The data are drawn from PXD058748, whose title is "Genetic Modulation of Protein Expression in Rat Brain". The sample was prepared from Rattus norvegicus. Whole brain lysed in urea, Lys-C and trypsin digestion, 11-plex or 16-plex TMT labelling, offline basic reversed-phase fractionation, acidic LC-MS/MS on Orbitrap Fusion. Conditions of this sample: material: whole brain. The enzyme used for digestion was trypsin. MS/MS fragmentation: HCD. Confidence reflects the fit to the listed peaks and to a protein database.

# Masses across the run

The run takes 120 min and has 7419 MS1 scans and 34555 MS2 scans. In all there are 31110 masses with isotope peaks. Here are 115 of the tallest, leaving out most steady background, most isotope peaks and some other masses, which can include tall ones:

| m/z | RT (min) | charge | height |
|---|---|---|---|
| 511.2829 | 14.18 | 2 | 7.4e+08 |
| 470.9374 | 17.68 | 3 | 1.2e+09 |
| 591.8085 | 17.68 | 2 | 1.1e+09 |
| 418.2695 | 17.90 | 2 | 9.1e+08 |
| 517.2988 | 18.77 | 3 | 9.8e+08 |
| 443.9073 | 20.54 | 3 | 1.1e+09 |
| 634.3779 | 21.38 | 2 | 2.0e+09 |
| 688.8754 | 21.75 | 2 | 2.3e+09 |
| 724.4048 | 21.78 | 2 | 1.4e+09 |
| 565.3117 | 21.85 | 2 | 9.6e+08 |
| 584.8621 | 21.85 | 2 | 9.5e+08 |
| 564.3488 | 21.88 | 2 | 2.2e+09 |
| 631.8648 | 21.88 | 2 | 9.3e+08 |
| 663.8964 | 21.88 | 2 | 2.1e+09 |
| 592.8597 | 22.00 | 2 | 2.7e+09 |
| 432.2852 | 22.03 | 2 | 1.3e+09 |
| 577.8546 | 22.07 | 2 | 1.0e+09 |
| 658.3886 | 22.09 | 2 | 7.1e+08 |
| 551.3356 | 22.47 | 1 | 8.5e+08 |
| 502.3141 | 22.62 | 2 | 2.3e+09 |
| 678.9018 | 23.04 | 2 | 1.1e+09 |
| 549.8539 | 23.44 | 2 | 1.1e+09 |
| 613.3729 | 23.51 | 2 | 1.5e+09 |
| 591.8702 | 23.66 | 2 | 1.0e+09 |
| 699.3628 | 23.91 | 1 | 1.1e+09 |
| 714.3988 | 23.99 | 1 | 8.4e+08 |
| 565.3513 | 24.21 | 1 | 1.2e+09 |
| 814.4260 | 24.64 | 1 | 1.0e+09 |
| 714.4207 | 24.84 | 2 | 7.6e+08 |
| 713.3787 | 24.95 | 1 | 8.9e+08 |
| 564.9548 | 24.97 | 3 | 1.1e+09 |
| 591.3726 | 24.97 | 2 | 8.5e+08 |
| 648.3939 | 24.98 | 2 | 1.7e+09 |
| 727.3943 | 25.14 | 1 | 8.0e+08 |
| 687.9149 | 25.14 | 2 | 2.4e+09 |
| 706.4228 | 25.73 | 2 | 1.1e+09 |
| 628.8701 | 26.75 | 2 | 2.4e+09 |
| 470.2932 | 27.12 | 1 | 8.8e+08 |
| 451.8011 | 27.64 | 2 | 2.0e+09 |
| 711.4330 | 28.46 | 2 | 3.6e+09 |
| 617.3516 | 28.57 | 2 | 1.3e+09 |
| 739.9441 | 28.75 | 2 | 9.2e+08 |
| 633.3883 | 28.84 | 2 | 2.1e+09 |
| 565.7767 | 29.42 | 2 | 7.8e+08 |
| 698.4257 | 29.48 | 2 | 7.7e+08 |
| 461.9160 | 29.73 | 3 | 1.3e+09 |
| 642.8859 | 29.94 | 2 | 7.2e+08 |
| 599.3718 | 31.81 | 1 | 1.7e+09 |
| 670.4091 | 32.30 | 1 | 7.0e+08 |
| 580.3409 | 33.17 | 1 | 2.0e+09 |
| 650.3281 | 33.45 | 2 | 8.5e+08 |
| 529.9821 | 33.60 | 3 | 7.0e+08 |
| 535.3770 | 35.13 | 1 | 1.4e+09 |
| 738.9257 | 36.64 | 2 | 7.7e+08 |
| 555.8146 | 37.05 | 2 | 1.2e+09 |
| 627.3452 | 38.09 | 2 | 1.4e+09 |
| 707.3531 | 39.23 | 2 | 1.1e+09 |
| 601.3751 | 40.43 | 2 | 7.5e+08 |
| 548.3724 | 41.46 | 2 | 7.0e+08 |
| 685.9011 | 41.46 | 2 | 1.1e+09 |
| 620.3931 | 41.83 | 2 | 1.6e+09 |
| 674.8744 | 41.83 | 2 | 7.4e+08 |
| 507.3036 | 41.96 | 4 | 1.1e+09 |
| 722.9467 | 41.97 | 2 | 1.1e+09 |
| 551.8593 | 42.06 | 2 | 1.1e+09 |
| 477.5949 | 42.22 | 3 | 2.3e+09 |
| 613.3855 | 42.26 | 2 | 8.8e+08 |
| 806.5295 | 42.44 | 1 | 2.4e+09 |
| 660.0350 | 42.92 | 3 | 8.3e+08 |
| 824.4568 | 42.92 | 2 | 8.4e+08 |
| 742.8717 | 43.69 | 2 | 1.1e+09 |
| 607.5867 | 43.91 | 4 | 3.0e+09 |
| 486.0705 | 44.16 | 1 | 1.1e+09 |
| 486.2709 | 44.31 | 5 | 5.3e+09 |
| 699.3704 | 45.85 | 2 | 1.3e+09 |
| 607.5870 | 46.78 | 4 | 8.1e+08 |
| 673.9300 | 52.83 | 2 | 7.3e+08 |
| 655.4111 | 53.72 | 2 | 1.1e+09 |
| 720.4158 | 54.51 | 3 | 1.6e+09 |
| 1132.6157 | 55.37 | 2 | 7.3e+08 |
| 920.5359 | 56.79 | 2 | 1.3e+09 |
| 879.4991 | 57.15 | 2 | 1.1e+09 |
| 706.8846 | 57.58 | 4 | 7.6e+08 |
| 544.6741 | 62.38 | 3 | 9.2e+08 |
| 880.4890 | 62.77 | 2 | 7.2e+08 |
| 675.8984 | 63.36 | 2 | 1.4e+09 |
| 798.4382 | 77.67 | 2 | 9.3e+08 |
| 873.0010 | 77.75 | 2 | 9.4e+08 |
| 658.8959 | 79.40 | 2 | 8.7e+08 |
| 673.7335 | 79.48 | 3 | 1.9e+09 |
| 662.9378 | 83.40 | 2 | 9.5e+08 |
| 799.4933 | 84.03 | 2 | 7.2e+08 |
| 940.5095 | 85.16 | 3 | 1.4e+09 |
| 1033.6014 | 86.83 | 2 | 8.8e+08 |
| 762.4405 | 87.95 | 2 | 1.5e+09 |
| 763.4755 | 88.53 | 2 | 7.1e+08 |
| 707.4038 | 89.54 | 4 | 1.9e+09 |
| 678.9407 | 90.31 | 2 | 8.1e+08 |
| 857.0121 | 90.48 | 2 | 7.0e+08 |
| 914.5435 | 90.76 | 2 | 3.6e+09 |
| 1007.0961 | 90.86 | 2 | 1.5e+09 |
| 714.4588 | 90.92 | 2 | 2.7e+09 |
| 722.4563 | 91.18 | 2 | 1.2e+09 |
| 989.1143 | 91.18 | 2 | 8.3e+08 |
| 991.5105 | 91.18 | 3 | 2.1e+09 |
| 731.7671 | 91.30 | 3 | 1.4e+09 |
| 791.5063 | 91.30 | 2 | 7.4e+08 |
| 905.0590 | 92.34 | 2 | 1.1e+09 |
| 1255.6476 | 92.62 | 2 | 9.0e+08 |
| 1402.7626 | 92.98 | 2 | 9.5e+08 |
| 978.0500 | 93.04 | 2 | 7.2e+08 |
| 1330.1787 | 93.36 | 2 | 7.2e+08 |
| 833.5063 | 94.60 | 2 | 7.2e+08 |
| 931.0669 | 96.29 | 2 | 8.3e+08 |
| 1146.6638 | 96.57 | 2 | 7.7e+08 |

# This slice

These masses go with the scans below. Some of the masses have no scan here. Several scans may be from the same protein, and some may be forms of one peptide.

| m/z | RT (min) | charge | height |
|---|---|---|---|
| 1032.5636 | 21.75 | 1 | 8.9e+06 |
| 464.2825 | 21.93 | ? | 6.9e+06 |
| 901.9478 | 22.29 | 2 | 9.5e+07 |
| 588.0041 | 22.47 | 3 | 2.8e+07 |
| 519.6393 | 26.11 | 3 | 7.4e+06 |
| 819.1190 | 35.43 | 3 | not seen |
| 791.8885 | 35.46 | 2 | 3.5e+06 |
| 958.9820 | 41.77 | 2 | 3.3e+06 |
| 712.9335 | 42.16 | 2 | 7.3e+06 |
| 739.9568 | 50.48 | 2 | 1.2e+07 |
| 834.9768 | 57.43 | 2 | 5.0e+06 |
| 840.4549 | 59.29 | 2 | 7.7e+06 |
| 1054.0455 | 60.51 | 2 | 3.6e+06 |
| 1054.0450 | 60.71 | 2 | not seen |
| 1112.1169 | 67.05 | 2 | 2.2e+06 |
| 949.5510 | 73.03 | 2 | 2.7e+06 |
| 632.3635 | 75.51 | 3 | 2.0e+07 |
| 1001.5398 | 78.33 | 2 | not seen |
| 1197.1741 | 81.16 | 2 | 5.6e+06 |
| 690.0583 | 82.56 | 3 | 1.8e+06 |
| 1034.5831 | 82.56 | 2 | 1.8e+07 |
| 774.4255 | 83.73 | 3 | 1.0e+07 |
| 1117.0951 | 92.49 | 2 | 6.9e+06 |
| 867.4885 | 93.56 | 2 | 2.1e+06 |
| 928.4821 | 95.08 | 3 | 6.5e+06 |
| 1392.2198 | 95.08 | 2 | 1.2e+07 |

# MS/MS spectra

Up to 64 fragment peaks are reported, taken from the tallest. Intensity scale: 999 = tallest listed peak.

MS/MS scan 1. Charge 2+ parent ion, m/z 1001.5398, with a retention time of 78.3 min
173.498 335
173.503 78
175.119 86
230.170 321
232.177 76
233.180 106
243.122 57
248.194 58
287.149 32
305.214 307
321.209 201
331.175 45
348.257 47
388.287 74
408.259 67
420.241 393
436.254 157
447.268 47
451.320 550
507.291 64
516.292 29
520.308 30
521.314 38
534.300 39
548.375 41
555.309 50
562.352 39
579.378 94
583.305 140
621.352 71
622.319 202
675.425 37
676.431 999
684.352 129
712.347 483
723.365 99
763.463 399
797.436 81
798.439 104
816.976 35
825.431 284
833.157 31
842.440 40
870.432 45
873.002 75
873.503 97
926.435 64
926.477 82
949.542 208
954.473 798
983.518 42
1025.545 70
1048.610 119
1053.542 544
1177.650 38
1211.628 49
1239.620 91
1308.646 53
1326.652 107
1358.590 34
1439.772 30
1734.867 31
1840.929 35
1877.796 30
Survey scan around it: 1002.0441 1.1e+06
Sequence: [TMTpro]-DYEIEVWSPQK[TMTpro]
Est. probability: 99%
Could also be: none found
From: Sterile alpha motif domain containing 9 like (Samd9l, A0A8I6AKY8)
Ions assigned:
y(1) 451.320
y(2) 579.378
y(3) 676.431
y(4) 763.463
y(5) 949.542
y(6) 1048.610
y(7) 1177.650
b(1) 420.241
b(2) 583.305
b(3) 712.347
b(4) 825.431
b(5) 954.473
b(6) 1053.542
b(7) 1239.620
b(8) 1326.652
y(2)-NH3 562.352
y(6)-NH3++ 516.292
b(8)-H2O 1308.646
a(2) 555.309
a(3) 684.352
a(4) 797.436
a(5) 926.477
a(6) 1025.545
a(7) 1211.628
cleaved tag 305.214

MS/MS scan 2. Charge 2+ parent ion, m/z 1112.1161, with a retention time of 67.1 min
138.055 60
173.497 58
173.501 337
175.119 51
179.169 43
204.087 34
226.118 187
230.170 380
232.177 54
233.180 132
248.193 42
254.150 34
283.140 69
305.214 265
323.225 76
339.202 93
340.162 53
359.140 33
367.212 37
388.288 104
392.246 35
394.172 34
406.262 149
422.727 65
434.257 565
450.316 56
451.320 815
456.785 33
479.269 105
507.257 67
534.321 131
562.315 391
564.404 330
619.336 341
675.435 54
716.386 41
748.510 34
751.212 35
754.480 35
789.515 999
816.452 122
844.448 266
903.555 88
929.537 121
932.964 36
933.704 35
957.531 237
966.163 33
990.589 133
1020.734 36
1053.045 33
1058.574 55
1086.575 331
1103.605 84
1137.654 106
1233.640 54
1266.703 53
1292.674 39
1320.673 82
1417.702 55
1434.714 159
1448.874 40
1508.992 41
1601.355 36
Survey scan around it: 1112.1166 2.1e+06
Sequence: [TMTpro]-EQGPQLEFSNPQIK[TMTpro]
Est. probability: 99%
Could also be: none found
From: Rho GTPase activating protein 31 (Arhgap31, D4A987)
Ions assigned:
y(1) 451.320
y(2) 564.404
y(4) 789.515
y(5) 903.555
y(6) 990.589
y(7) 1137.654
y(8) 1266.703
b(1) 434.257
b(2) 562.315
b(3) 619.336
b(4) 716.386
b(5) 844.448
b(6) 957.531
b(7) 1086.575
b(8) 1233.640
b(9) 1320.673
b(10) 1434.714
y(3)-NH3 675.435
b(10)-NH3 1417.702
a(1) 406.262
a(2) 534.321
a(5) 816.452
a(6) 929.537
a(7) 1058.574
a(9) 1292.674
parent-NH3++ 1103.605
int. PQ 226.118
int. QGP 283.140
int. PQL 339.202
int. NPQ 340.162
cleaved tag 305.214

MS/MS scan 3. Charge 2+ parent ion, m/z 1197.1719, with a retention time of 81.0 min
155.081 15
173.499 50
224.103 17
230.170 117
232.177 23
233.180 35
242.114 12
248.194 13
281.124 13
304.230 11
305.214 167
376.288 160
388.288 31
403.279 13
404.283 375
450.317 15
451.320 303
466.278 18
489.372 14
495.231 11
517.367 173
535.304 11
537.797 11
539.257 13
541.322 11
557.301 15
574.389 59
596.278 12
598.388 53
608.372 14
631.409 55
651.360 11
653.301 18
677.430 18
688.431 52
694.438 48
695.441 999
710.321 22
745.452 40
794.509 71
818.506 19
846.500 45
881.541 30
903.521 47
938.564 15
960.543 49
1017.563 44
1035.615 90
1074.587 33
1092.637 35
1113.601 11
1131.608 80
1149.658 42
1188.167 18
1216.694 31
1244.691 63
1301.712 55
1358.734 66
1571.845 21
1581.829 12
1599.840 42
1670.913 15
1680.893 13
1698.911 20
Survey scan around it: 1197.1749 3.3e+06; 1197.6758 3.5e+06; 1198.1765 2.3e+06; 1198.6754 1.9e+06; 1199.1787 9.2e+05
Sequence: [TMTpro]-VLGGGGTGGGGGLGGPGSVPFK[TMTpro]
Est. probability: 99%
Could also be: none found
From: Protocadherin 17 (Predicted) (Pcdh17, A6HU20)
Ions assigned:
y(1) 451.320
y(2) 598.388
y(3) 695.441
y(4) 794.509
y(5) 881.541
y(6) 938.564
y(7) 1035.615
y(8) 1092.637
y(9) 1149.658
b(1) 404.283
b(2) 517.367
b(3) 574.389
b(4) 631.409
b(5) 688.431
b(6) 745.452
b(7) 846.500
b(8) 903.521
b(9) 960.543
b(10) 1017.563
b(11) 1074.587
b(12) 1131.608
b(13) 1244.691
b(14) 1301.712
b(15) 1358.734
b(18) 1599.840
b(19) 1698.911
y(3)-H2O 677.430
b(12)-H2O 1113.601
b(18)-H2O 1581.829
b(19)-H2O 1680.893
a(1) 376.288
a(2) 489.372
a(7) 818.506
a(13) 1216.694
a(18) 1571.845
a(19) 1670.913
parent-H2O++ 1188.167
int. GP 155.081
int. PGS-H2O 224.103
int. PGS 242.114
cleaved tag 305.214

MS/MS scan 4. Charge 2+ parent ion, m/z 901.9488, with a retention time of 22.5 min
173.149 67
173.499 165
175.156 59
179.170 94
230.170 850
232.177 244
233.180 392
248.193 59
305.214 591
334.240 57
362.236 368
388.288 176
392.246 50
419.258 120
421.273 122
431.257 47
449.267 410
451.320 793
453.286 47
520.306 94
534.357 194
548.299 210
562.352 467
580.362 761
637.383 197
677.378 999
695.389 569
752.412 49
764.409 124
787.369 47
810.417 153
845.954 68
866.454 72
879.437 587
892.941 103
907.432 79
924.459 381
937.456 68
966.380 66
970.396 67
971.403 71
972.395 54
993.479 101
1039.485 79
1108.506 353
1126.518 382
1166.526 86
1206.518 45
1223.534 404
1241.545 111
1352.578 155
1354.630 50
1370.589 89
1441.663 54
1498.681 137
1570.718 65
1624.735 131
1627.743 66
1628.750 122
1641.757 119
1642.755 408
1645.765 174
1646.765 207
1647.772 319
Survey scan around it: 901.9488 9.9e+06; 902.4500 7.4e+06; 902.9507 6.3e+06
Sequence: [TMTpro]-GSLDSDNDDEK[TMTpro]
Est. probability: 99%
Could also be: none found
From: Isoform 3 of Electrogenic sodium bicarbonate cotransporter 1 (Slc4a4, Q9JI66-3) (or a close relative)
Ions assigned:
y(1) 451.320
y(2) 580.362
y(3) 695.389
y(4) 810.417
y(5) 924.459
y(6) 1039.485
y(7) 1126.518
y(8) 1241.545
y(9) 1354.630
y(10) 1441.663
b(1) 362.236
b(2) 449.267
b(3) 562.352
b(4) 677.378
b(5) 764.409
b(6) 879.437
b(7) 993.479
b(8) 1108.506
b(9) 1223.534
b(10) 1352.578
y(5)-NH3 907.432
b(2)-H2O 431.257
b(9)-NH3 1206.518
a(1) 334.240
a(2) 421.273
a(3) 534.357
parent-H2O++ 892.941
cleaved tag 305.214

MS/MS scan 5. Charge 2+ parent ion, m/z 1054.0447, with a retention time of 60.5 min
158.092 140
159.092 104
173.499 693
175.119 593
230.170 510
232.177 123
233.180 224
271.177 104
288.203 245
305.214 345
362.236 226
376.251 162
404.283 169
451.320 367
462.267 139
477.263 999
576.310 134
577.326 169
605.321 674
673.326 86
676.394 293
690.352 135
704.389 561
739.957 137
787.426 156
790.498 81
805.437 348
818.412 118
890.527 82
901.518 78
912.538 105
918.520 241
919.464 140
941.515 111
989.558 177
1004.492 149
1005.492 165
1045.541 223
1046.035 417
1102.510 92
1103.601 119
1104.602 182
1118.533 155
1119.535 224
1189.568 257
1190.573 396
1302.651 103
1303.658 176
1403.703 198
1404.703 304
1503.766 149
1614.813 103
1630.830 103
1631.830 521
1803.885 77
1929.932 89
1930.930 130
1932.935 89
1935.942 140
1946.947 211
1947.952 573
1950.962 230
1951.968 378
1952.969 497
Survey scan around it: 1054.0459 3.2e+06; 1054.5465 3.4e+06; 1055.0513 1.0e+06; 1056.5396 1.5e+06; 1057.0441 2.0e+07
Sequence: [TMTpro]-GDQVTLANWQNNSSLR
Est. probability: 99%
Could also be: none found
From: Translation initiation factor eIF2B subunit delta (Eif2b4, Q63186)
Ions assigned:
y(1) 175.119
y(2) 288.203
y(4) 462.267
y(5) 576.310
y(6) 690.352
y(7) 818.412
y(8) 1004.492
y(9) 1118.533
y(10) 1189.568
y(11) 1302.651
y(12) 1403.703
y(14) 1630.830
b(1) 362.236
b(2) 477.263
b(3) 605.321
b(4) 704.389
b(5) 805.437
b(6) 918.520
b(7) 989.558
b(8) 1103.601
y(1)-NH3 158.092
y(2)-NH3 271.177
y(6)-NH3 673.326
b(5)-H2O 787.426
a(3) 577.326
a(4) 676.394
a(6) 890.527
parent-NH3++ 1045.541
imm W 159.092
cleaved tag 305.214
y(8) 13C 1005.492
parent-NH3++ 13C 1046.035
y(12) 13C 1404.703

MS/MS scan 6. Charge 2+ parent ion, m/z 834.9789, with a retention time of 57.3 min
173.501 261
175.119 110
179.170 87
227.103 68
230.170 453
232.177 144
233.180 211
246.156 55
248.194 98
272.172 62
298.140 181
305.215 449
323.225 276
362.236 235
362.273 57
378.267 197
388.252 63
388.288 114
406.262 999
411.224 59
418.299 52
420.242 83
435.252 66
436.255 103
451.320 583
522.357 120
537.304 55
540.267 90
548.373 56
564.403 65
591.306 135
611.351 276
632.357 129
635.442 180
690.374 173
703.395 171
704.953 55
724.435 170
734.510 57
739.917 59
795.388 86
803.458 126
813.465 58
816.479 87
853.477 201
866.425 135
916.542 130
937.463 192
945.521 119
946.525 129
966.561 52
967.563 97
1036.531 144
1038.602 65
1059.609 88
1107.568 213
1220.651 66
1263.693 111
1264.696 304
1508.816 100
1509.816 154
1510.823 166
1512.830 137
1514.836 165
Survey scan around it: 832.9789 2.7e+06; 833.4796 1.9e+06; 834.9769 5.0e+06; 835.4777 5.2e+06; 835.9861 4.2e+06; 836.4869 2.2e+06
Sequence: [TMTpro]-TPEAIELC[Carbamidomethyl]K[TMTpro]
Est. probability: 99%
Could also be: none found
From: Acetyl-coenzyme A transporter 1 (Slc33a1, Q6AYY8)
Ions assigned:
y(1) 451.320
y(2) 611.351
y(3) 724.435
y(4) 853.477
y(5) 966.561
y(8) 1263.693
b(1) 406.262
b(3) 632.357
b(4) 703.395
b(5) 816.479
b(6) 945.521
a(1) 378.267
int. PEA 298.140
int. PEAI 411.224
int. PEAIE 540.267
cleaved tag 305.215
b(6) 13C 946.525

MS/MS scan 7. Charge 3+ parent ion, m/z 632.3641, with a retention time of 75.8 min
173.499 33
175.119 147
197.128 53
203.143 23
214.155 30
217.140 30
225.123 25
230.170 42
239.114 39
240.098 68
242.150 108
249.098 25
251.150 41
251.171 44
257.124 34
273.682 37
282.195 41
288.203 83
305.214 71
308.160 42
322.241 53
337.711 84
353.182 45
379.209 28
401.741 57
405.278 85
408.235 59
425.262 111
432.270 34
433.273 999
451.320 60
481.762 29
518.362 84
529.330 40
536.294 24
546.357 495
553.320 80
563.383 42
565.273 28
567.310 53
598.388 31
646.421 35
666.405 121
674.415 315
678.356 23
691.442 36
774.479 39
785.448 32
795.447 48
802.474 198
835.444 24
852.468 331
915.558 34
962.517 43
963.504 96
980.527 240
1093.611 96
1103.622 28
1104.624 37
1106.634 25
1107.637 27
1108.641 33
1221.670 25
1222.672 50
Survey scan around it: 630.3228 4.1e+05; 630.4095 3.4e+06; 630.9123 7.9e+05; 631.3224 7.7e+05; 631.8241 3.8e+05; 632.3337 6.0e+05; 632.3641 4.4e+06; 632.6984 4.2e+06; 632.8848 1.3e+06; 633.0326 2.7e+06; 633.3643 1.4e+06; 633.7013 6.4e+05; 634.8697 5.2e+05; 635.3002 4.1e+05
Sequence: [TMTpro]-QIQQLQGELQHLR
Est. probability: 99%
Could also be: none found
From: Coiled-coil domain containing 136 (Ccdc136, D4AAR7)
Ions assigned:
y(1) 175.119
y(2) 288.203
y(3) 425.262
y(4) 553.320
y(5) 666.405
y(6) 795.447
y(7) 852.468
y(8) 980.527
y(9) 1093.611
y(10) 1221.670
b(1) 433.273
b(2) 546.357
b(3) 674.415
b(4) 802.474
b(5) 915.558
y(3)-NH3 408.235
y(4)-NH3 536.294
y(7)-NH3 835.444
y(8)-H2O 962.517
y(8)-NH3 963.504
y(8)-H2O++ 481.762
b(2)-NH3 529.330
b(4)-NH3 785.448
a(1) 405.278
a(2) 518.362
a(3) 646.421
a(4) 774.479
int. IQ-CO 214.155
int. IQ 242.150
int. HL 251.150
int. QQ 257.124
int. LQH 379.209
cleaved tag 305.214

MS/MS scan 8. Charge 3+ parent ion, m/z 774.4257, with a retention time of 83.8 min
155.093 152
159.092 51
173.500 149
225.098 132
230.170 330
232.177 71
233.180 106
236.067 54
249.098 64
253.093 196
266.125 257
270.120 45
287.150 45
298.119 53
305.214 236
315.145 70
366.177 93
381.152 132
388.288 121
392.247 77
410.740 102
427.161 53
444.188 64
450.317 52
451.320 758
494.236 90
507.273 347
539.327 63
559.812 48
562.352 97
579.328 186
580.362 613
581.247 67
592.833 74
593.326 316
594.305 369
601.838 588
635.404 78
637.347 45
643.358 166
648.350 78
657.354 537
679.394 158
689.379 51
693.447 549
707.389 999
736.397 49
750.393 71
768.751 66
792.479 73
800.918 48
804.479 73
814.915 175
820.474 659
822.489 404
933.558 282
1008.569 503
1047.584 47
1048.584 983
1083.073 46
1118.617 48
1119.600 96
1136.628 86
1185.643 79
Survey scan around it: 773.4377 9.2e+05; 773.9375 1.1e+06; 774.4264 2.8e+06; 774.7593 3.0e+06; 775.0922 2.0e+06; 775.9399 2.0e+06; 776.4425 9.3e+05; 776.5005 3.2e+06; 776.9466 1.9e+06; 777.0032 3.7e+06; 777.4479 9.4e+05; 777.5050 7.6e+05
Sequence: [TMTpro]-SDSLILDHQWELEK[TMTpro]
Est. probability: 99%
Could also be: none found
From: Kinesin-like protein KIF1A (Kif1a, F1M4A4)
Ions assigned:
y(1) 451.320
y(2) 580.362
y(3) 693.447
y(4) 822.489
y(5) 1008.569
y(6) 1136.628
y(7)++ 637.347
b(1) 392.247
b(2) 507.273
b(3) 594.305
b(4) 707.389
b(5) 820.474
b(6) 933.558
b(7) 1048.584
b(8) 1185.643
b(8)++ 593.326
b(9)++ 657.354
b(10)++ 750.393
b(11)++ 814.915
y(2)-H2O 562.352
y(4)-H2O 804.479
y(6)-H2O 1118.617
y(6)-NH3 1119.600
y(6)-H2O++ 559.812
b(4)-H2O 689.379
b(9)-H2O++ 648.350
a(4) 679.394
a(5) 792.479
parent-NH3+++ 768.751
int. DH-CO 225.098
int. DH 253.093
int. HQ 266.125
int. QW-CO 287.150
int. QW 315.145
int. LDH 366.177
int. DHQ 381.152
int. QWE 444.188
int. LDHQ 494.236
int. HQWE 581.247
imm W 159.092
cleaved tag 305.214

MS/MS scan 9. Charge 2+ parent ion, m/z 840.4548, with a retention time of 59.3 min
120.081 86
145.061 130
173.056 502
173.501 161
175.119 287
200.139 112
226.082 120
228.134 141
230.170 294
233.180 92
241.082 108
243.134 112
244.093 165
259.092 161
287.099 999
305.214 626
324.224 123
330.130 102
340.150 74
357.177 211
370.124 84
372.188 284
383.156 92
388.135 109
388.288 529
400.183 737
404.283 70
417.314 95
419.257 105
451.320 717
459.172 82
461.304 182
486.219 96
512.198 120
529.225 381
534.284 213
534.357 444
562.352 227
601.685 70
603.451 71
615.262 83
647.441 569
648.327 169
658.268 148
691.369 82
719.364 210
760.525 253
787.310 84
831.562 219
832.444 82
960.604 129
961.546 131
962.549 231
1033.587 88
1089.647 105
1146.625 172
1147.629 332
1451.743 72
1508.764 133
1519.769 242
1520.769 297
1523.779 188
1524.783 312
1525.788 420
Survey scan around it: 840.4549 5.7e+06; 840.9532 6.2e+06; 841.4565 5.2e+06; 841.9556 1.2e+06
Sequence: [TMTpro]-NDNAPSIGFVSVR
Est. probability: 90%
Could also be: none found
From: Protocadherin 17 (Predicted) (Pcdh17, A6HU20)
Ions assigned:
y(1) 175.119
y(9) 961.546
y(11) 1146.625
b(1) 419.257
b(2) 534.284
b(3) 648.327
b(4) 719.364
a(4) 691.369
imm F 120.081
cleaved tag 305.214

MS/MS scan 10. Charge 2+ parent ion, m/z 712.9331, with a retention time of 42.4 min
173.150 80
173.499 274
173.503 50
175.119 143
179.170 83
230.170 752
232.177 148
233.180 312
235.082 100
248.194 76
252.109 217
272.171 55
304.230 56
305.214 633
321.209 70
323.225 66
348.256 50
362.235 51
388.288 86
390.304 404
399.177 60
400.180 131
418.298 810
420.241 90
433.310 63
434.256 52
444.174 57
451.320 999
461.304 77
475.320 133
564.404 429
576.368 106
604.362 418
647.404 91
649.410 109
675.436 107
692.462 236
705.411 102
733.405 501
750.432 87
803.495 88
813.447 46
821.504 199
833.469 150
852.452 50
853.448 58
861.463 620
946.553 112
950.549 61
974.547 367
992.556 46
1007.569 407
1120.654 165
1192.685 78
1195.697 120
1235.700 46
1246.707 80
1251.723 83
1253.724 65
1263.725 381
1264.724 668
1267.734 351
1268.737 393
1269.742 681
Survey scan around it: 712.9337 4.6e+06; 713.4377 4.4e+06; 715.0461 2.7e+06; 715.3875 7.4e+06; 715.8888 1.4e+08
Sequence: [TMTpro]-LGEEQLK[TMTpro]
Est. probability: 85%
Could also be: [TMTpro]-LGEEQIK[TMTpro] 15%
Leucine and isoleucine cannot be told apart here.
From: Shroom family member 2 (Shroom2, A0ABK0LPP2) (or a close relative)
Ions assigned (best match):
y(1) 451.320
y(2) 564.404
y(3) 692.462
y(4) 821.504
y(5) 950.549
y(6) 1007.569
b(1) 418.298
b(2) 475.320
b(3) 604.362
b(4) 733.405
b(5) 861.463
b(6) 974.547
y(1)-H2O 433.310
y(3)-NH3 675.436
y(4)-H2O 803.495
a(1) 390.304
a(3) 576.368
a(4) 705.411
a(5) 833.469
a(6) 946.553
int. GEEQ 444.174
cleaved tag 305.214

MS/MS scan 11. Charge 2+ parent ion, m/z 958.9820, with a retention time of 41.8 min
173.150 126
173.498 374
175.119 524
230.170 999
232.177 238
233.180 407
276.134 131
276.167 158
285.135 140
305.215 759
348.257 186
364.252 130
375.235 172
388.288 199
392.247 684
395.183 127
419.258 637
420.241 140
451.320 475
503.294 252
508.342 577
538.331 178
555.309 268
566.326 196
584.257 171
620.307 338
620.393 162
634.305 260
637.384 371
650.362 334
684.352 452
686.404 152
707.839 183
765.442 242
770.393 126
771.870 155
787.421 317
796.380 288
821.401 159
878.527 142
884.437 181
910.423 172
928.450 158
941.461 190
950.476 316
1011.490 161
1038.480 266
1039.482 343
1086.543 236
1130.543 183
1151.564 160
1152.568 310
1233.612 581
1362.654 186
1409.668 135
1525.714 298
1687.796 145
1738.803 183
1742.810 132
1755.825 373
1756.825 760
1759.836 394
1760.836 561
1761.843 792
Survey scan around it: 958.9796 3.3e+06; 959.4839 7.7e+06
Sequence: [TMTpro]-SYEFQGNHFQVTR
Est. probability: 99%
Could also be: none found
From: Dipeptidyl peptidase 3 (Dpp3, O55096)
Ions assigned:
y(1) 175.119
y(2) 276.167
y(3) 375.235
y(4) 503.294
y(5) 650.362
y(6) 787.421
y(9) 1086.543
y(10) 1233.612
y(11) 1362.654
y(12) 1525.714
b(1) 392.247
b(2) 555.309
b(3) 684.352
b(7) 1130.543
b(8)++ 634.305
b(9)++ 707.839
b(10)++ 771.870
b(11)++ 821.401
y(6)-NH3 770.393
y(7)-NH3 884.437
b(5)-H2O 941.461
a(1) 364.252
parent-NH3++ 950.476
cleaved tag 305.215

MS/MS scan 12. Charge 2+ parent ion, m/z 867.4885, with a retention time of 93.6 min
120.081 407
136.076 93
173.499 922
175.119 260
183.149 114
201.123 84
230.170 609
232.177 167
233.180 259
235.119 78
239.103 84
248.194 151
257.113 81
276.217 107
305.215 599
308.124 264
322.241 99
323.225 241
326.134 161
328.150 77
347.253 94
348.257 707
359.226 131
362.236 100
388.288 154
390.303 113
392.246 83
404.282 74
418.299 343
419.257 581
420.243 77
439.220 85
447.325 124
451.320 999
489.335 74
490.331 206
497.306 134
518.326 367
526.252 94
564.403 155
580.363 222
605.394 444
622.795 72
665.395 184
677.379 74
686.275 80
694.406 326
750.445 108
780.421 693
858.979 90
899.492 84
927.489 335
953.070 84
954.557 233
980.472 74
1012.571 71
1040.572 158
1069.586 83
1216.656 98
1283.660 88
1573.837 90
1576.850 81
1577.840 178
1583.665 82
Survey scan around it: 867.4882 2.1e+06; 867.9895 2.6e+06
Sequence: [TMTpro]-NVFDFLNEK[TMTpro]
Est. probability: 99%
Could also be: none found
From: Zinc finger CCCH-type with G patch domain-containing protein (Zgpat, Q5PPF5)
Ions assigned:
y(1) 451.320
y(2) 580.363
y(3) 694.406
y(5) 954.557
y(6) 1069.586
y(7) 1216.656
b(1) 419.257
b(2) 518.326
b(3) 665.395
b(4) 780.421
b(5) 927.489
b(6) 1040.572
b(8) 1283.660
y(3)-NH3 677.379
a(2) 490.331
a(5) 899.492
parent-NH3++ 858.979
imm F 120.081
cleaved tag 305.215

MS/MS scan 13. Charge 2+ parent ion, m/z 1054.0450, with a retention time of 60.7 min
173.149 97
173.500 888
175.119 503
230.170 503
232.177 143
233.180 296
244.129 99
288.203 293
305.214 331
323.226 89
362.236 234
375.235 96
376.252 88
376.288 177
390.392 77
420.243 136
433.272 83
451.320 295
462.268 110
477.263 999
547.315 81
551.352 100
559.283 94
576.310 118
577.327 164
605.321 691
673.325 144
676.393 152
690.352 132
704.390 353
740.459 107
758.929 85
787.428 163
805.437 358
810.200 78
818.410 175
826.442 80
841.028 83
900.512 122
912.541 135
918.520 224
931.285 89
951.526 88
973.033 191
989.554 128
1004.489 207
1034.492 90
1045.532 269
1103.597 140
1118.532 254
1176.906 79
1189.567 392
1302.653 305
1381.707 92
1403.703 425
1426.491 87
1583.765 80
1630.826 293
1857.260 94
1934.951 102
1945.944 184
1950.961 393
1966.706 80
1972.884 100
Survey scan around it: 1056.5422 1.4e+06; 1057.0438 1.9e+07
Same precursor as scan 5 and at about the same time. The peaks in common include that scan's y(6), y(7), y(8), y(9), y(10), y(11), y(12) and y(14).
Sequence: [TMTpro]-GDQVTLANWQNNSSLR
Est. probability: 99%
Could also be: none found
From: Translation initiation factor eIF2B subunit delta (Eif2b4, Q63186)
Ions assigned:
y(1) 175.119
y(2) 288.203
y(3) 375.235
y(4) 462.268
y(5) 576.310
y(6) 690.352
y(7) 818.410
y(8) 1004.489
y(9) 1118.532
y(10) 1189.567
y(11) 1302.653
y(12) 1403.703
y(14) 1630.826
b(1) 362.236
b(2) 477.263
b(3) 605.321
b(4) 704.390
b(5) 805.437
b(6) 918.520
b(7) 989.554
b(8) 1103.597
y(5)-NH3 559.283
y(6)-NH3 673.325
b(5)-H2O 787.428
b(6)-H2O 900.512
a(3) 577.327
a(4) 676.393
parent-NH3++ 1045.532
cleaved tag 305.214

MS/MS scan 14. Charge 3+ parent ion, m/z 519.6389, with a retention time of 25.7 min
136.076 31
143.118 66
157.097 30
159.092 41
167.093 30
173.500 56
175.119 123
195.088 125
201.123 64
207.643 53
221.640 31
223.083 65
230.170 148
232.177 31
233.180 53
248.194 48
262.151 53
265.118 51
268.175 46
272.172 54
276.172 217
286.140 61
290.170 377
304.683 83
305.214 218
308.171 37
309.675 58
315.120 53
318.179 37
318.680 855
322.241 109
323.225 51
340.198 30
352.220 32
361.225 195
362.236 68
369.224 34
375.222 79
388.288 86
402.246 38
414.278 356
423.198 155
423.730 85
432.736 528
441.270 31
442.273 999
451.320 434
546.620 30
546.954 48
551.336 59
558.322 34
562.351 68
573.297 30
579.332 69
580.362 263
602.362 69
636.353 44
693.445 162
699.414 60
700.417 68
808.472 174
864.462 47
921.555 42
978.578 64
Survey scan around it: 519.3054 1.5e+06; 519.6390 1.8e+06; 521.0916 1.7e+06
Sequence: [TMTpro]-ETTLDIEK[TMTpro]
Est. probability: 99%
Could also be: none found
From: Nucleic acid binding protein (A0ABK0LCU1)
Ions assigned:
y(1) 451.320
y(2) 580.362
y(3) 693.445
y(4) 808.472
y(5) 921.555
y(7)+++ 375.222
b(3) 636.353
b(5) 864.462
y(2)-H2O 562.351
cleaved tag 305.214

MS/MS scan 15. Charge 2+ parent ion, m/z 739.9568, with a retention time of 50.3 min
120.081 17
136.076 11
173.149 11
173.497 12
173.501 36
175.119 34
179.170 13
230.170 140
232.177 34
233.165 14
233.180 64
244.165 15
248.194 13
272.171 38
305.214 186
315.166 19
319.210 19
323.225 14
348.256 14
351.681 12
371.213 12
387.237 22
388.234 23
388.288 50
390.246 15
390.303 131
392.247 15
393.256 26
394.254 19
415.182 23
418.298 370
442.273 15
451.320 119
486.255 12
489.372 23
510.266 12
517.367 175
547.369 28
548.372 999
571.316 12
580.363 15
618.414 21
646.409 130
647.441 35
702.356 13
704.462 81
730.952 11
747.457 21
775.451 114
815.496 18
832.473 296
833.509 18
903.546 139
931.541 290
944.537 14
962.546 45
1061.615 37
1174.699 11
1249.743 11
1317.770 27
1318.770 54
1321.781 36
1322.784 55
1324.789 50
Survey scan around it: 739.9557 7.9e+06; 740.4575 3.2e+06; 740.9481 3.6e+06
Sequence: [TMTpro]-LVEEGVPK[TMTpro]
Est. probability: 99%
Could also be: none found
From: Acetyl-coenzyme A transporter 1 (Slc33a1, Q6AYY8)
Ions assigned:
y(1) 451.320
y(2) 548.372
y(3) 647.441
y(4) 704.462
y(5) 833.509
y(6) 962.546
y(7) 1061.615
b(1) 418.298
b(2) 517.367
b(3) 646.409
b(4) 775.451
b(5) 832.473
b(6) 931.541
y(5)-H2O 815.496
y(6)-H2O 944.537
a(1) 390.303
a(2) 489.372
a(3) 618.414
a(4) 747.457
a(6) 903.546
parent-H2O++ 730.952
int. VEEG 415.182
cleaved tag 305.214

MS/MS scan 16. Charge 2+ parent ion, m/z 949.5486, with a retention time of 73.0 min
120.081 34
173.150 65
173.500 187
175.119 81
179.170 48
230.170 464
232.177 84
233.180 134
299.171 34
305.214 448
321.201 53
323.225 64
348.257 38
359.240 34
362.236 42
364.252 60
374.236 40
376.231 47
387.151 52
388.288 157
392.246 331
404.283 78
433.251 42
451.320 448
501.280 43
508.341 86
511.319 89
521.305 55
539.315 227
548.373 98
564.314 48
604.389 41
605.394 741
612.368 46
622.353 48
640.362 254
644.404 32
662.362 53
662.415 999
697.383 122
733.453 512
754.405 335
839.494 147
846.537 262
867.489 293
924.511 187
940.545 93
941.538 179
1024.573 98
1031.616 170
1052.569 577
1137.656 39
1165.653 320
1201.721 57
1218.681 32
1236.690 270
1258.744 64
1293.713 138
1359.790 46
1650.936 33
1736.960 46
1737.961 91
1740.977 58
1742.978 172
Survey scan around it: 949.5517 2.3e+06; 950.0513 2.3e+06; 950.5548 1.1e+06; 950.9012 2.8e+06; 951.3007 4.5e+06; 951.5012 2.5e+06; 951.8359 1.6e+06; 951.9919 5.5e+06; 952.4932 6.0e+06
Sequence: [TMTpro]-SFTGGLGQLAGPGK[TMTpro]
Est. probability: 99%
Could also be: none found
From: TSC22 domain family protein 4 (Tsc22d4, Q3B8N7)
Ions assigned:
y(1) 451.320
y(2) 508.341
y(3) 605.394
y(4) 662.415
y(5) 733.453
y(6) 846.537
y(8) 1031.616
y(10) 1201.721
y(11) 1258.744
y(12) 1359.790
b(1) 392.246
b(2) 539.315
b(3) 640.362
b(4) 697.383
b(5) 754.405
b(6) 867.489
b(7) 924.511
b(8) 1052.569
b(9) 1165.653
b(10) 1236.690
b(11) 1293.713
y(4)-H2O 644.404
b(2)-H2O 521.305
b(3)-H2O 622.353
b(10)-H2O 1218.681
a(1) 364.252
a(2) 511.319
a(3) 612.368
a(6) 839.494
a(8) 1024.573
a(9) 1137.656
parent-H2O++ 940.545
int. LGQ 299.171
imm F 120.081
cleaved tag 305.214

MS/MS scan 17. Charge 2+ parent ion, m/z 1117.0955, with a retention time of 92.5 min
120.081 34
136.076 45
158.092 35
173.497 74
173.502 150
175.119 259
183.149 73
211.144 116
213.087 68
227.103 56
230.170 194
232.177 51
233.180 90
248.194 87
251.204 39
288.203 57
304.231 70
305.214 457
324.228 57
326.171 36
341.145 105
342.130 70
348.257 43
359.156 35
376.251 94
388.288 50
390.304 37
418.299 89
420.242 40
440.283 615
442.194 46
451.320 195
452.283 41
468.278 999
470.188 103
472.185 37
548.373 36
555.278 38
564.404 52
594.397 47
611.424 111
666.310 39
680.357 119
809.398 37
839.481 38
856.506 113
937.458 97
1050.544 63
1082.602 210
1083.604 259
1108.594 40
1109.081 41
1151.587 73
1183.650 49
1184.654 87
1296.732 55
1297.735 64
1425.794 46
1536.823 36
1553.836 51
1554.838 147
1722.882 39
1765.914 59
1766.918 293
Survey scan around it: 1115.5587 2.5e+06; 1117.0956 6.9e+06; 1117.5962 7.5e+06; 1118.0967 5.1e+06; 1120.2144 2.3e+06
Sequence: [TMTpro]-YPDEQLTPENMPLILR
Est. probability: 99%
Could also be: none found
From: Zinc finger protein 638 (Zfp638, A0ABK0LYF2)
Ions assigned:
y(1) 175.119
y(2) 288.203
y(5) 611.424
y(7) 856.506
y(9) 1082.602
y(10) 1183.650
y(11) 1296.732
y(13) 1553.836
y(15) 1765.914
b(1) 468.278
b(3) 680.357
b(4) 809.398
b(5) 937.458
b(6) 1050.544
b(7) 1151.587
y(1)-NH3 158.092
y(5)-NH3 594.397
y(7)-NH3 839.481
a(1) 440.283
int. PL-CO 183.149
int. PL 211.144
int. PD 213.087
int. PE 227.103
int. PLI 324.228
int. PEN 341.145
int. PDE 342.130
int. TPEN 442.194
int. PDEQ 470.188
int. PENM 472.185
imm Y 136.076
cleaved tag 305.214
y(9) 13C 1083.604
y(11) 13C 1297.735

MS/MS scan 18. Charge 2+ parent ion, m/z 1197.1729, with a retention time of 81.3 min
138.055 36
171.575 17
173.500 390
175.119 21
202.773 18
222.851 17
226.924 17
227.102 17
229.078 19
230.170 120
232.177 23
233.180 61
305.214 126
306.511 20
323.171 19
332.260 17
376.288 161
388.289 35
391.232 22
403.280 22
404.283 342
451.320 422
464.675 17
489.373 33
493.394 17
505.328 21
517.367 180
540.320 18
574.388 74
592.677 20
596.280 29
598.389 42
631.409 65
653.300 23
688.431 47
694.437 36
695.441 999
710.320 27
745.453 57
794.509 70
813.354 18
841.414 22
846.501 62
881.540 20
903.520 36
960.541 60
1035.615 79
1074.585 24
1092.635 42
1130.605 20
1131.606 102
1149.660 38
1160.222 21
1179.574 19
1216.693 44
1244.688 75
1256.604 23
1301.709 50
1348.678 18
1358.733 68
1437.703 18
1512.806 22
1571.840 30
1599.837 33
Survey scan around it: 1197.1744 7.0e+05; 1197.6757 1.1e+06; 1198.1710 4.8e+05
Same precursor as scan 3 and at about the same time. Recurring here: that scan's y(1), y(2), y(3), y(4), y(5), y(7), y(8) and y(9).
Sequence: [TMTpro]-VLGGGGTGGGGGLGGPGSVPFK[TMTpro]
Est. probability: 99%
Could also be: none found
From: Protocadherin 17 (Predicted) (Pcdh17, A6HU20)
Ions assigned:
y(1) 451.320
y(2) 598.389
y(3) 695.441
y(4) 794.509
y(5) 881.540
y(7) 1035.615
y(8) 1092.635
y(9) 1149.660
b(1) 404.283
b(2) 517.367
b(3) 574.388
b(4) 631.409
b(5) 688.431
b(6) 745.453
b(7) 846.501
b(8) 903.520
b(9) 960.541
b(11) 1074.585
b(12) 1131.606
b(13) 1244.688
b(14) 1301.709
b(15) 1358.733
b(17) 1512.806
b(18) 1599.837
a(1) 376.288
a(2) 489.373
a(13) 1216.693
a(18) 1571.840
cleaved tag 305.214

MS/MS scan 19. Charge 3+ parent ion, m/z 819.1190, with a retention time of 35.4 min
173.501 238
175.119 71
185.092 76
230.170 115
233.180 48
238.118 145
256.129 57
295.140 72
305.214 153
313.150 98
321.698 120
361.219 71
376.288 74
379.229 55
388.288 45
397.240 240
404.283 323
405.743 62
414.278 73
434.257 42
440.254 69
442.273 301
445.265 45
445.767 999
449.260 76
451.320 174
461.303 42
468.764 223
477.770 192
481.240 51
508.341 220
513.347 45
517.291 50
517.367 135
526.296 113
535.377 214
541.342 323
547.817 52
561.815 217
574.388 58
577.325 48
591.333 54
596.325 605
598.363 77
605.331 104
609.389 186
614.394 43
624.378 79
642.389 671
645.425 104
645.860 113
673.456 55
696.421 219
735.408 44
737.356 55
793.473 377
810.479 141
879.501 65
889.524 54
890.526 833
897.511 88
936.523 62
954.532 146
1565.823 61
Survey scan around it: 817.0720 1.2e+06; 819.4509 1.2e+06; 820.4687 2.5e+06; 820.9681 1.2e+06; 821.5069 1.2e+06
Sequence: [TMTpro]-HVTPASGPASVAADPPSTGK[TMTpro]
Est. probability: 99%
Could also be: none found
From: Serine/Arginine-related protein 53 (Rsrc1, Q5PPJ2)
Ions assigned:
y(1) 451.320
y(2) 508.341
y(3) 609.389
y(4) 696.421
y(5) 793.473
y(5)++ 397.240
y(6) 890.526
y(6)++ 445.767
b(1) 442.273
b(2) 541.342
b(3) 642.389
b(3)++ 321.698
b(5) 810.479
b(5)++ 405.743
b(6) 897.511
b(6)++ 449.260
b(7) 954.532
b(7)++ 477.770
b(8)++ 526.296
b(9)++ 561.815
b(10)++ 605.331
b(14) 1565.823
b(3)-H2O 624.378
b(4)-H2O++ 361.219
b(6)-H2O 879.501
b(6)-H2O++ 440.254
b(7)-H2O 936.523
b(7)-H2O++ 468.764
b(8)-H2O++ 517.291
b(10)-H2O++ 596.325
b(11)-H2O++ 645.860
a(1) 414.278
a(2) 513.347
a(3) 614.394
int. PS 185.092
int. PAS-H2O 238.118
int. PAS 256.129
int. PASG 313.150
int. PASGPA 481.240
cleaved tag 305.214

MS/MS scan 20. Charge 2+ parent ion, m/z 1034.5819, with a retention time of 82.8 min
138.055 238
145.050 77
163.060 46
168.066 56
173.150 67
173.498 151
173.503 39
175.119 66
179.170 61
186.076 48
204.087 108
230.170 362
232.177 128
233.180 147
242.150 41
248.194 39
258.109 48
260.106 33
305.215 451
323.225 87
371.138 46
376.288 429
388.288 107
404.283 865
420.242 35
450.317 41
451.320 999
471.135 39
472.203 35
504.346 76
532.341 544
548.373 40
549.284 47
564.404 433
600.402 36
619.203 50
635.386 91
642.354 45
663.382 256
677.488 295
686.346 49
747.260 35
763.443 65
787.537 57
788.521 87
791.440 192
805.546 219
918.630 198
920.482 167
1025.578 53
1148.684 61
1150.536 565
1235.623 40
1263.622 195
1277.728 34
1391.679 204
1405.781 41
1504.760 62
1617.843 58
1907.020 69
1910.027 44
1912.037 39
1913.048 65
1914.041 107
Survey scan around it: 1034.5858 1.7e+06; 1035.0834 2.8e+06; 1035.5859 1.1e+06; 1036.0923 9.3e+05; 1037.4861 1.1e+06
Sequence: [TMTpro]-VQMQEDDIQLLK[TMTpro]
Est. probability: 99%
Could also be: none found
From: Echinoderm microtubule-associated protein-like 1 (Eml1, Q4V8C3)
Ions assigned:
y(1) 451.320
y(2) 564.404
y(3) 677.488
y(4) 805.546
y(5) 918.630
y(7) 1148.684
y(8) 1277.728
y(9) 1405.781
b(1) 404.283
b(2) 532.341
b(3) 663.382
b(4) 791.440
b(5) 920.482
b(7) 1150.536
b(8) 1263.622
b(9) 1391.679
b(10) 1504.760
b(11) 1617.843
y(4)-H2O 787.537
y(4)-NH3 788.521
a(1) 376.288
a(2) 504.346
a(3) 635.386
a(4) 763.443
a(8) 1235.623
parent-H2O++ 1025.578
int. IQ 242.150
int. QE 258.109
int. QM 260.106
int. DDIQ 472.203
cleaved tag 305.215

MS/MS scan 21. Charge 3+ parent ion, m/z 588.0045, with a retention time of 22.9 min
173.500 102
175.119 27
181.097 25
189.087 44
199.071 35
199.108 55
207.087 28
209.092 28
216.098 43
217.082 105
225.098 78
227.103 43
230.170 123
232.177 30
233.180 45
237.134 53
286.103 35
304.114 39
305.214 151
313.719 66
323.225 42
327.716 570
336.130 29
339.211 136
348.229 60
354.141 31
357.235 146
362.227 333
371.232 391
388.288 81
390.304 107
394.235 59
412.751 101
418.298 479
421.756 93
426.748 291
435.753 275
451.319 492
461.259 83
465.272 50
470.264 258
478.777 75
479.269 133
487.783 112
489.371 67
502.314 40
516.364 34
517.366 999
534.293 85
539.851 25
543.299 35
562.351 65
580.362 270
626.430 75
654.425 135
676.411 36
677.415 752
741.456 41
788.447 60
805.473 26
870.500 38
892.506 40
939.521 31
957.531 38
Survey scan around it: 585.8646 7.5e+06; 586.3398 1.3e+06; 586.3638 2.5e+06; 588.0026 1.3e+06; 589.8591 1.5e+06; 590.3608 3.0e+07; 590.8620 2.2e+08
Sequence: [TMTpro]-IVHSESQPEK[TMTpro]
Est. probability: 99%
Could also be: none found
From: Shroom family member 2 (Shroom2, A0ABK0LPP2)
Ions assigned:
y(1) 451.319
y(2) 580.362
y(3) 677.415
y(3)++ 339.211
y(4) 805.473
y(5) 892.506
b(1) 418.298
b(2) 517.366
b(3) 654.425
b(3)++ 327.716
b(4) 741.456
b(4)++ 371.232
b(5) 870.500
b(5)++ 435.753
b(6) 957.531
b(6)++ 479.269
b(7)++ 543.299
y(2)-H2O 562.351
y(4)-NH3 788.447
y(4)-H2O++ 394.235
b(4)-H2O++ 362.227
b(5)-H2O++ 426.748
b(6)-H2O 939.521
b(6)-H2O++ 470.264
b(7)-H2O++ 534.293
a(1) 390.304
a(2) 489.371
a(3) 626.430
int. SE-CO 189.087
int. SE-H2O 199.071
int. PE-CO 199.108
int. HS-H2O 207.087
int. PE-H2O 209.092
int. SQ 216.098
int. SE 217.082
int. HS 225.098
int. PE 227.103
int. VH 237.134
int. SES-H2O 286.103
int. SES 304.114
int. HSE-H2O 336.130
int. HSE 354.141
cleaved tag 305.214

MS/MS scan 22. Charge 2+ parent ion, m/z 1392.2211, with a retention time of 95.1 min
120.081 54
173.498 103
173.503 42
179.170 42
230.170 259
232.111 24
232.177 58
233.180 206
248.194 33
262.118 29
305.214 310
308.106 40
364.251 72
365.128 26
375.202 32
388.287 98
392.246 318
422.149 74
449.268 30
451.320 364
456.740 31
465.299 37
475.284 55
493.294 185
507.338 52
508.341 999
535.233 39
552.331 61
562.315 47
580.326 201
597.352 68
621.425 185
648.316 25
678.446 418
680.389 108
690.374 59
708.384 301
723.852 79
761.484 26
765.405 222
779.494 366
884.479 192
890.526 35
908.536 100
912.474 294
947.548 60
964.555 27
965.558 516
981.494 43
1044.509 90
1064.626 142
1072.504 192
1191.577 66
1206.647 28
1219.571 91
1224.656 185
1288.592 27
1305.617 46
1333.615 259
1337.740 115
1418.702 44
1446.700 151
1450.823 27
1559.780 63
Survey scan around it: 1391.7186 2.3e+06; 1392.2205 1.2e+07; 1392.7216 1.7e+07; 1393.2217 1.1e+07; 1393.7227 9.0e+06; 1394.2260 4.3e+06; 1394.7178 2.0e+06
Sequence: [TMTpro]-STSQGFC[Carbamidomethyl]FNILC[Carbamidomethyl]VGETGIGK[TMTpro]
Est. probability: 99%
Could also be: none found
From: Septin-11 (Septin11, B3GNI6)
Ions assigned:
y(1) 451.320
y(2) 508.341
y(3) 621.425
y(4) 678.446
y(5) 779.494
y(6) 908.536
y(7) 965.558
y(8) 1064.626
y(9) 1224.656
y(10) 1337.740
y(11) 1450.823
b(1) 392.246
b(2) 493.294
b(3) 580.326
b(4) 708.384
b(5) 765.405
b(6) 912.474
b(7) 1072.504
b(8) 1219.571
b(9) 1333.615
b(10) 1446.700
b(11) 1559.780
y(5)-H2O 761.484
y(6)-H2O 890.526
y(7)-H2O 947.548
y(9)-H2O 1206.647
b(2)-H2O 475.284
b(3)-H2O 562.315
b(4)-H2O 690.374
a(1) 364.251
a(2) 465.299
a(3) 552.331
a(4) 680.389
a(6) 884.479
a(7) 1044.509
a(8) 1191.577
a(9) 1305.617
a(10) 1418.702
int. FN 262.118
int. FC[Carbamidomethyl] 308.106
int. GFC[Carbamidomethyl] 365.128
int. FNI 375.202
int. C[Carbamidomethyl]FN 422.149
int. C[Carbamidomethyl]FNI 535.233
imm F 120.081
cleaved tag 305.214

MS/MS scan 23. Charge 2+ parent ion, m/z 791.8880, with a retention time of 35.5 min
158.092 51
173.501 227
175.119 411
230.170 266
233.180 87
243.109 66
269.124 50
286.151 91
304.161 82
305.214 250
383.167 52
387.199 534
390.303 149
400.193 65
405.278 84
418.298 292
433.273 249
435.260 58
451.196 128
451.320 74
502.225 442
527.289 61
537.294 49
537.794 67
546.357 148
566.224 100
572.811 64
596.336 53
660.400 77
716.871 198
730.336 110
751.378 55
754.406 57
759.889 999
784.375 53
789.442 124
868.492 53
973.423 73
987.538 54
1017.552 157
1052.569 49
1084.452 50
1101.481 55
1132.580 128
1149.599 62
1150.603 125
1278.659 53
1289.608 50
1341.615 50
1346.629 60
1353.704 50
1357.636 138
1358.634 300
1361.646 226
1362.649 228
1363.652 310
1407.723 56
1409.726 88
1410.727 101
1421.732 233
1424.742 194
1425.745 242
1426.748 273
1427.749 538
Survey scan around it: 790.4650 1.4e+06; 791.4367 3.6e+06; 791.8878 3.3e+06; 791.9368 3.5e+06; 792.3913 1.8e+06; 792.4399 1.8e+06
Sequence: [TMTpro]-LQNELDDM[Oxidation]ER
Est. probability: 99%
Could also be: none found
From: Coiled-coil domain containing 136 (Ccdc136, D4AAR7)
Ions assigned:
y(1) 175.119
y(2) 304.161
y(3) 451.196
y(4) 566.224
b(1) 418.298
b(2) 546.357
b(3) 660.400
b(4) 789.442
b(6) 1017.552
b(7) 1132.580
y(1)-NH3 158.092
y(2)-H2O 286.151
y(3)-CH4SO 387.199
y(4)-CH4SO 502.225
y(6)-CH4SO 730.336
y(8)-CH4SO 973.423
y(9)-CH4SO 1101.481
a(1) 390.303
parent-CH4SO++ 759.889
cleaved tag 305.214

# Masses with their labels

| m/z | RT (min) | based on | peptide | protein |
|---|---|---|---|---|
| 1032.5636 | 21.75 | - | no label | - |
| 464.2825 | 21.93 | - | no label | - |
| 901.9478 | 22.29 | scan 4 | [TMTpro]-GSLDSDNDDEK[TMTpro] | Slc4a4 (or a close relative) |
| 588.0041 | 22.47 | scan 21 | [TMTpro]-IVHSESQPEK[TMTpro] | Shroom2 |
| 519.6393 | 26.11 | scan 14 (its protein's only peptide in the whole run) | [TMTpro]-ETTLDIEK[TMTpro] | Nucleic acid binding protein (A0ABK0LCU1) (rests on one peptide) |
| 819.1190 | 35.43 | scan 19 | [TMTpro]-HVTPASGPASVAADPPSTGK[TMTpro] | Rsrc1 |
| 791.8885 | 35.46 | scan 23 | [TMTpro]-LQNELDDM[Oxidation]ER | Ccdc136 |
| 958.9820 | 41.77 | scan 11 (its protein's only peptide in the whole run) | [TMTpro]-SYEFQGNHFQVTR | Dpp3 (rests on one peptide) |
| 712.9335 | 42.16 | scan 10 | [TMTpro]-LGEEQLK[TMTpro] | Shroom2 (or a close relative) |
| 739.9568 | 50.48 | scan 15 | [TMTpro]-LVEEGVPK[TMTpro] | Slc33a1 |
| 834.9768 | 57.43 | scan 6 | [TMTpro]-TPEAIELC[Carbamidomethyl]K[TMTpro] | Slc33a1 |
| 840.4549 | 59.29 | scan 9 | [TMTpro]-NDNAPSIGFVSVR | Pcdh17 |
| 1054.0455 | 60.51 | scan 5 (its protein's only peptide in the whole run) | [TMTpro]-GDQVTLANWQNNSSLR | Eif2b4 (rests on one peptide) |
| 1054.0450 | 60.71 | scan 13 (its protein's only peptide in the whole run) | [TMTpro]-GDQVTLANWQNNSSLR | Eif2b4 (rests on one peptide) |
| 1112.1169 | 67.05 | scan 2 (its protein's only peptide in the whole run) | [TMTpro]-EQGPQLEFSNPQIK[TMTpro] | Arhgap31 (rests on one peptide) |
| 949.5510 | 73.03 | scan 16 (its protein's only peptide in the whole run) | [TMTpro]-SFTGGLGQLAGPGK[TMTpro] | Tsc22d4 (rests on one peptide) |
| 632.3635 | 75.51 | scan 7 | [TMTpro]-QIQQLQGELQHLR | Ccdc136 |
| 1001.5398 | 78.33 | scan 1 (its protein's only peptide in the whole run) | [TMTpro]-DYEIEVWSPQK[TMTpro] | Samd9l (rests on one peptide) |
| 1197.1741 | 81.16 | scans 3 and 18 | [TMTpro]-VLGGGGTGGGGGLGGPGSVPFK[TMTpro] | Pcdh17 |
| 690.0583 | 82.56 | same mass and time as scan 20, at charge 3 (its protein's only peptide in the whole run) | [TMTpro]-VQMQEDDIQLLK[TMTpro] | Eml1 (rests on one peptide) |
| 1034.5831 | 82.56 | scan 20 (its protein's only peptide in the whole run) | [TMTpro]-VQMQEDDIQLLK[TMTpro] | Eml1 (rests on one peptide) |
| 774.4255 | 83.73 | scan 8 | [TMTpro]-SDSLILDHQWELEK[TMTpro] | Kif1a |
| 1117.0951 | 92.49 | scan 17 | [TMTpro]-YPDEQLTPENMPLILR | Zfp638 |
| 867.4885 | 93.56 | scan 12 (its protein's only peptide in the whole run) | [TMTpro]-NVFDFLNEK[TMTpro] | Zgpat (rests on one peptide) |
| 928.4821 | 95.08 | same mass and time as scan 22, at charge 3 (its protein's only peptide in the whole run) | [TMTpro]-STSQGFC[Carbamidomethyl]FNILC[Carbamidomethyl]VGETGIGK[TMTpro] | Septin11 (rests on one peptide) |
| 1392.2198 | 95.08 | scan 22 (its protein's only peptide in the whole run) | [TMTpro]-STSQGFC[Carbamidomethyl]FNILC[Carbamidomethyl]VGETGIGK[TMTpro] | Septin11 (rests on one peptide) |

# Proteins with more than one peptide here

- Scans 3, 9 and 18: 2 peptides of Protocadherin 17 (Predicted) (Pcdh17, A6HU20). These scans cover residues 346-358 and 392-413 of its 1208 residues.
- Scans 6 and 15: 2 peptides of Acetyl-coenzyme A transporter 1 (Slc33a1, Q6AYY8). These scans cover residues 336-343 and 490-498 of its 550 residues.
- Scans 7 and 23: 2 peptides of Coiled-coil domain containing 136 (Ccdc136, D4AAR7). These scans cover residues 222-234 and 290-299 of its 1249 residues.
- Scans 10 and 21: 2 peptides of Shroom family member 2 (Shroom2, A0ABK0LPP2). These scans cover residues 1094-1103 and 1473-1479 of its 1491 residues. 1 of the peptides could also come from a close relative.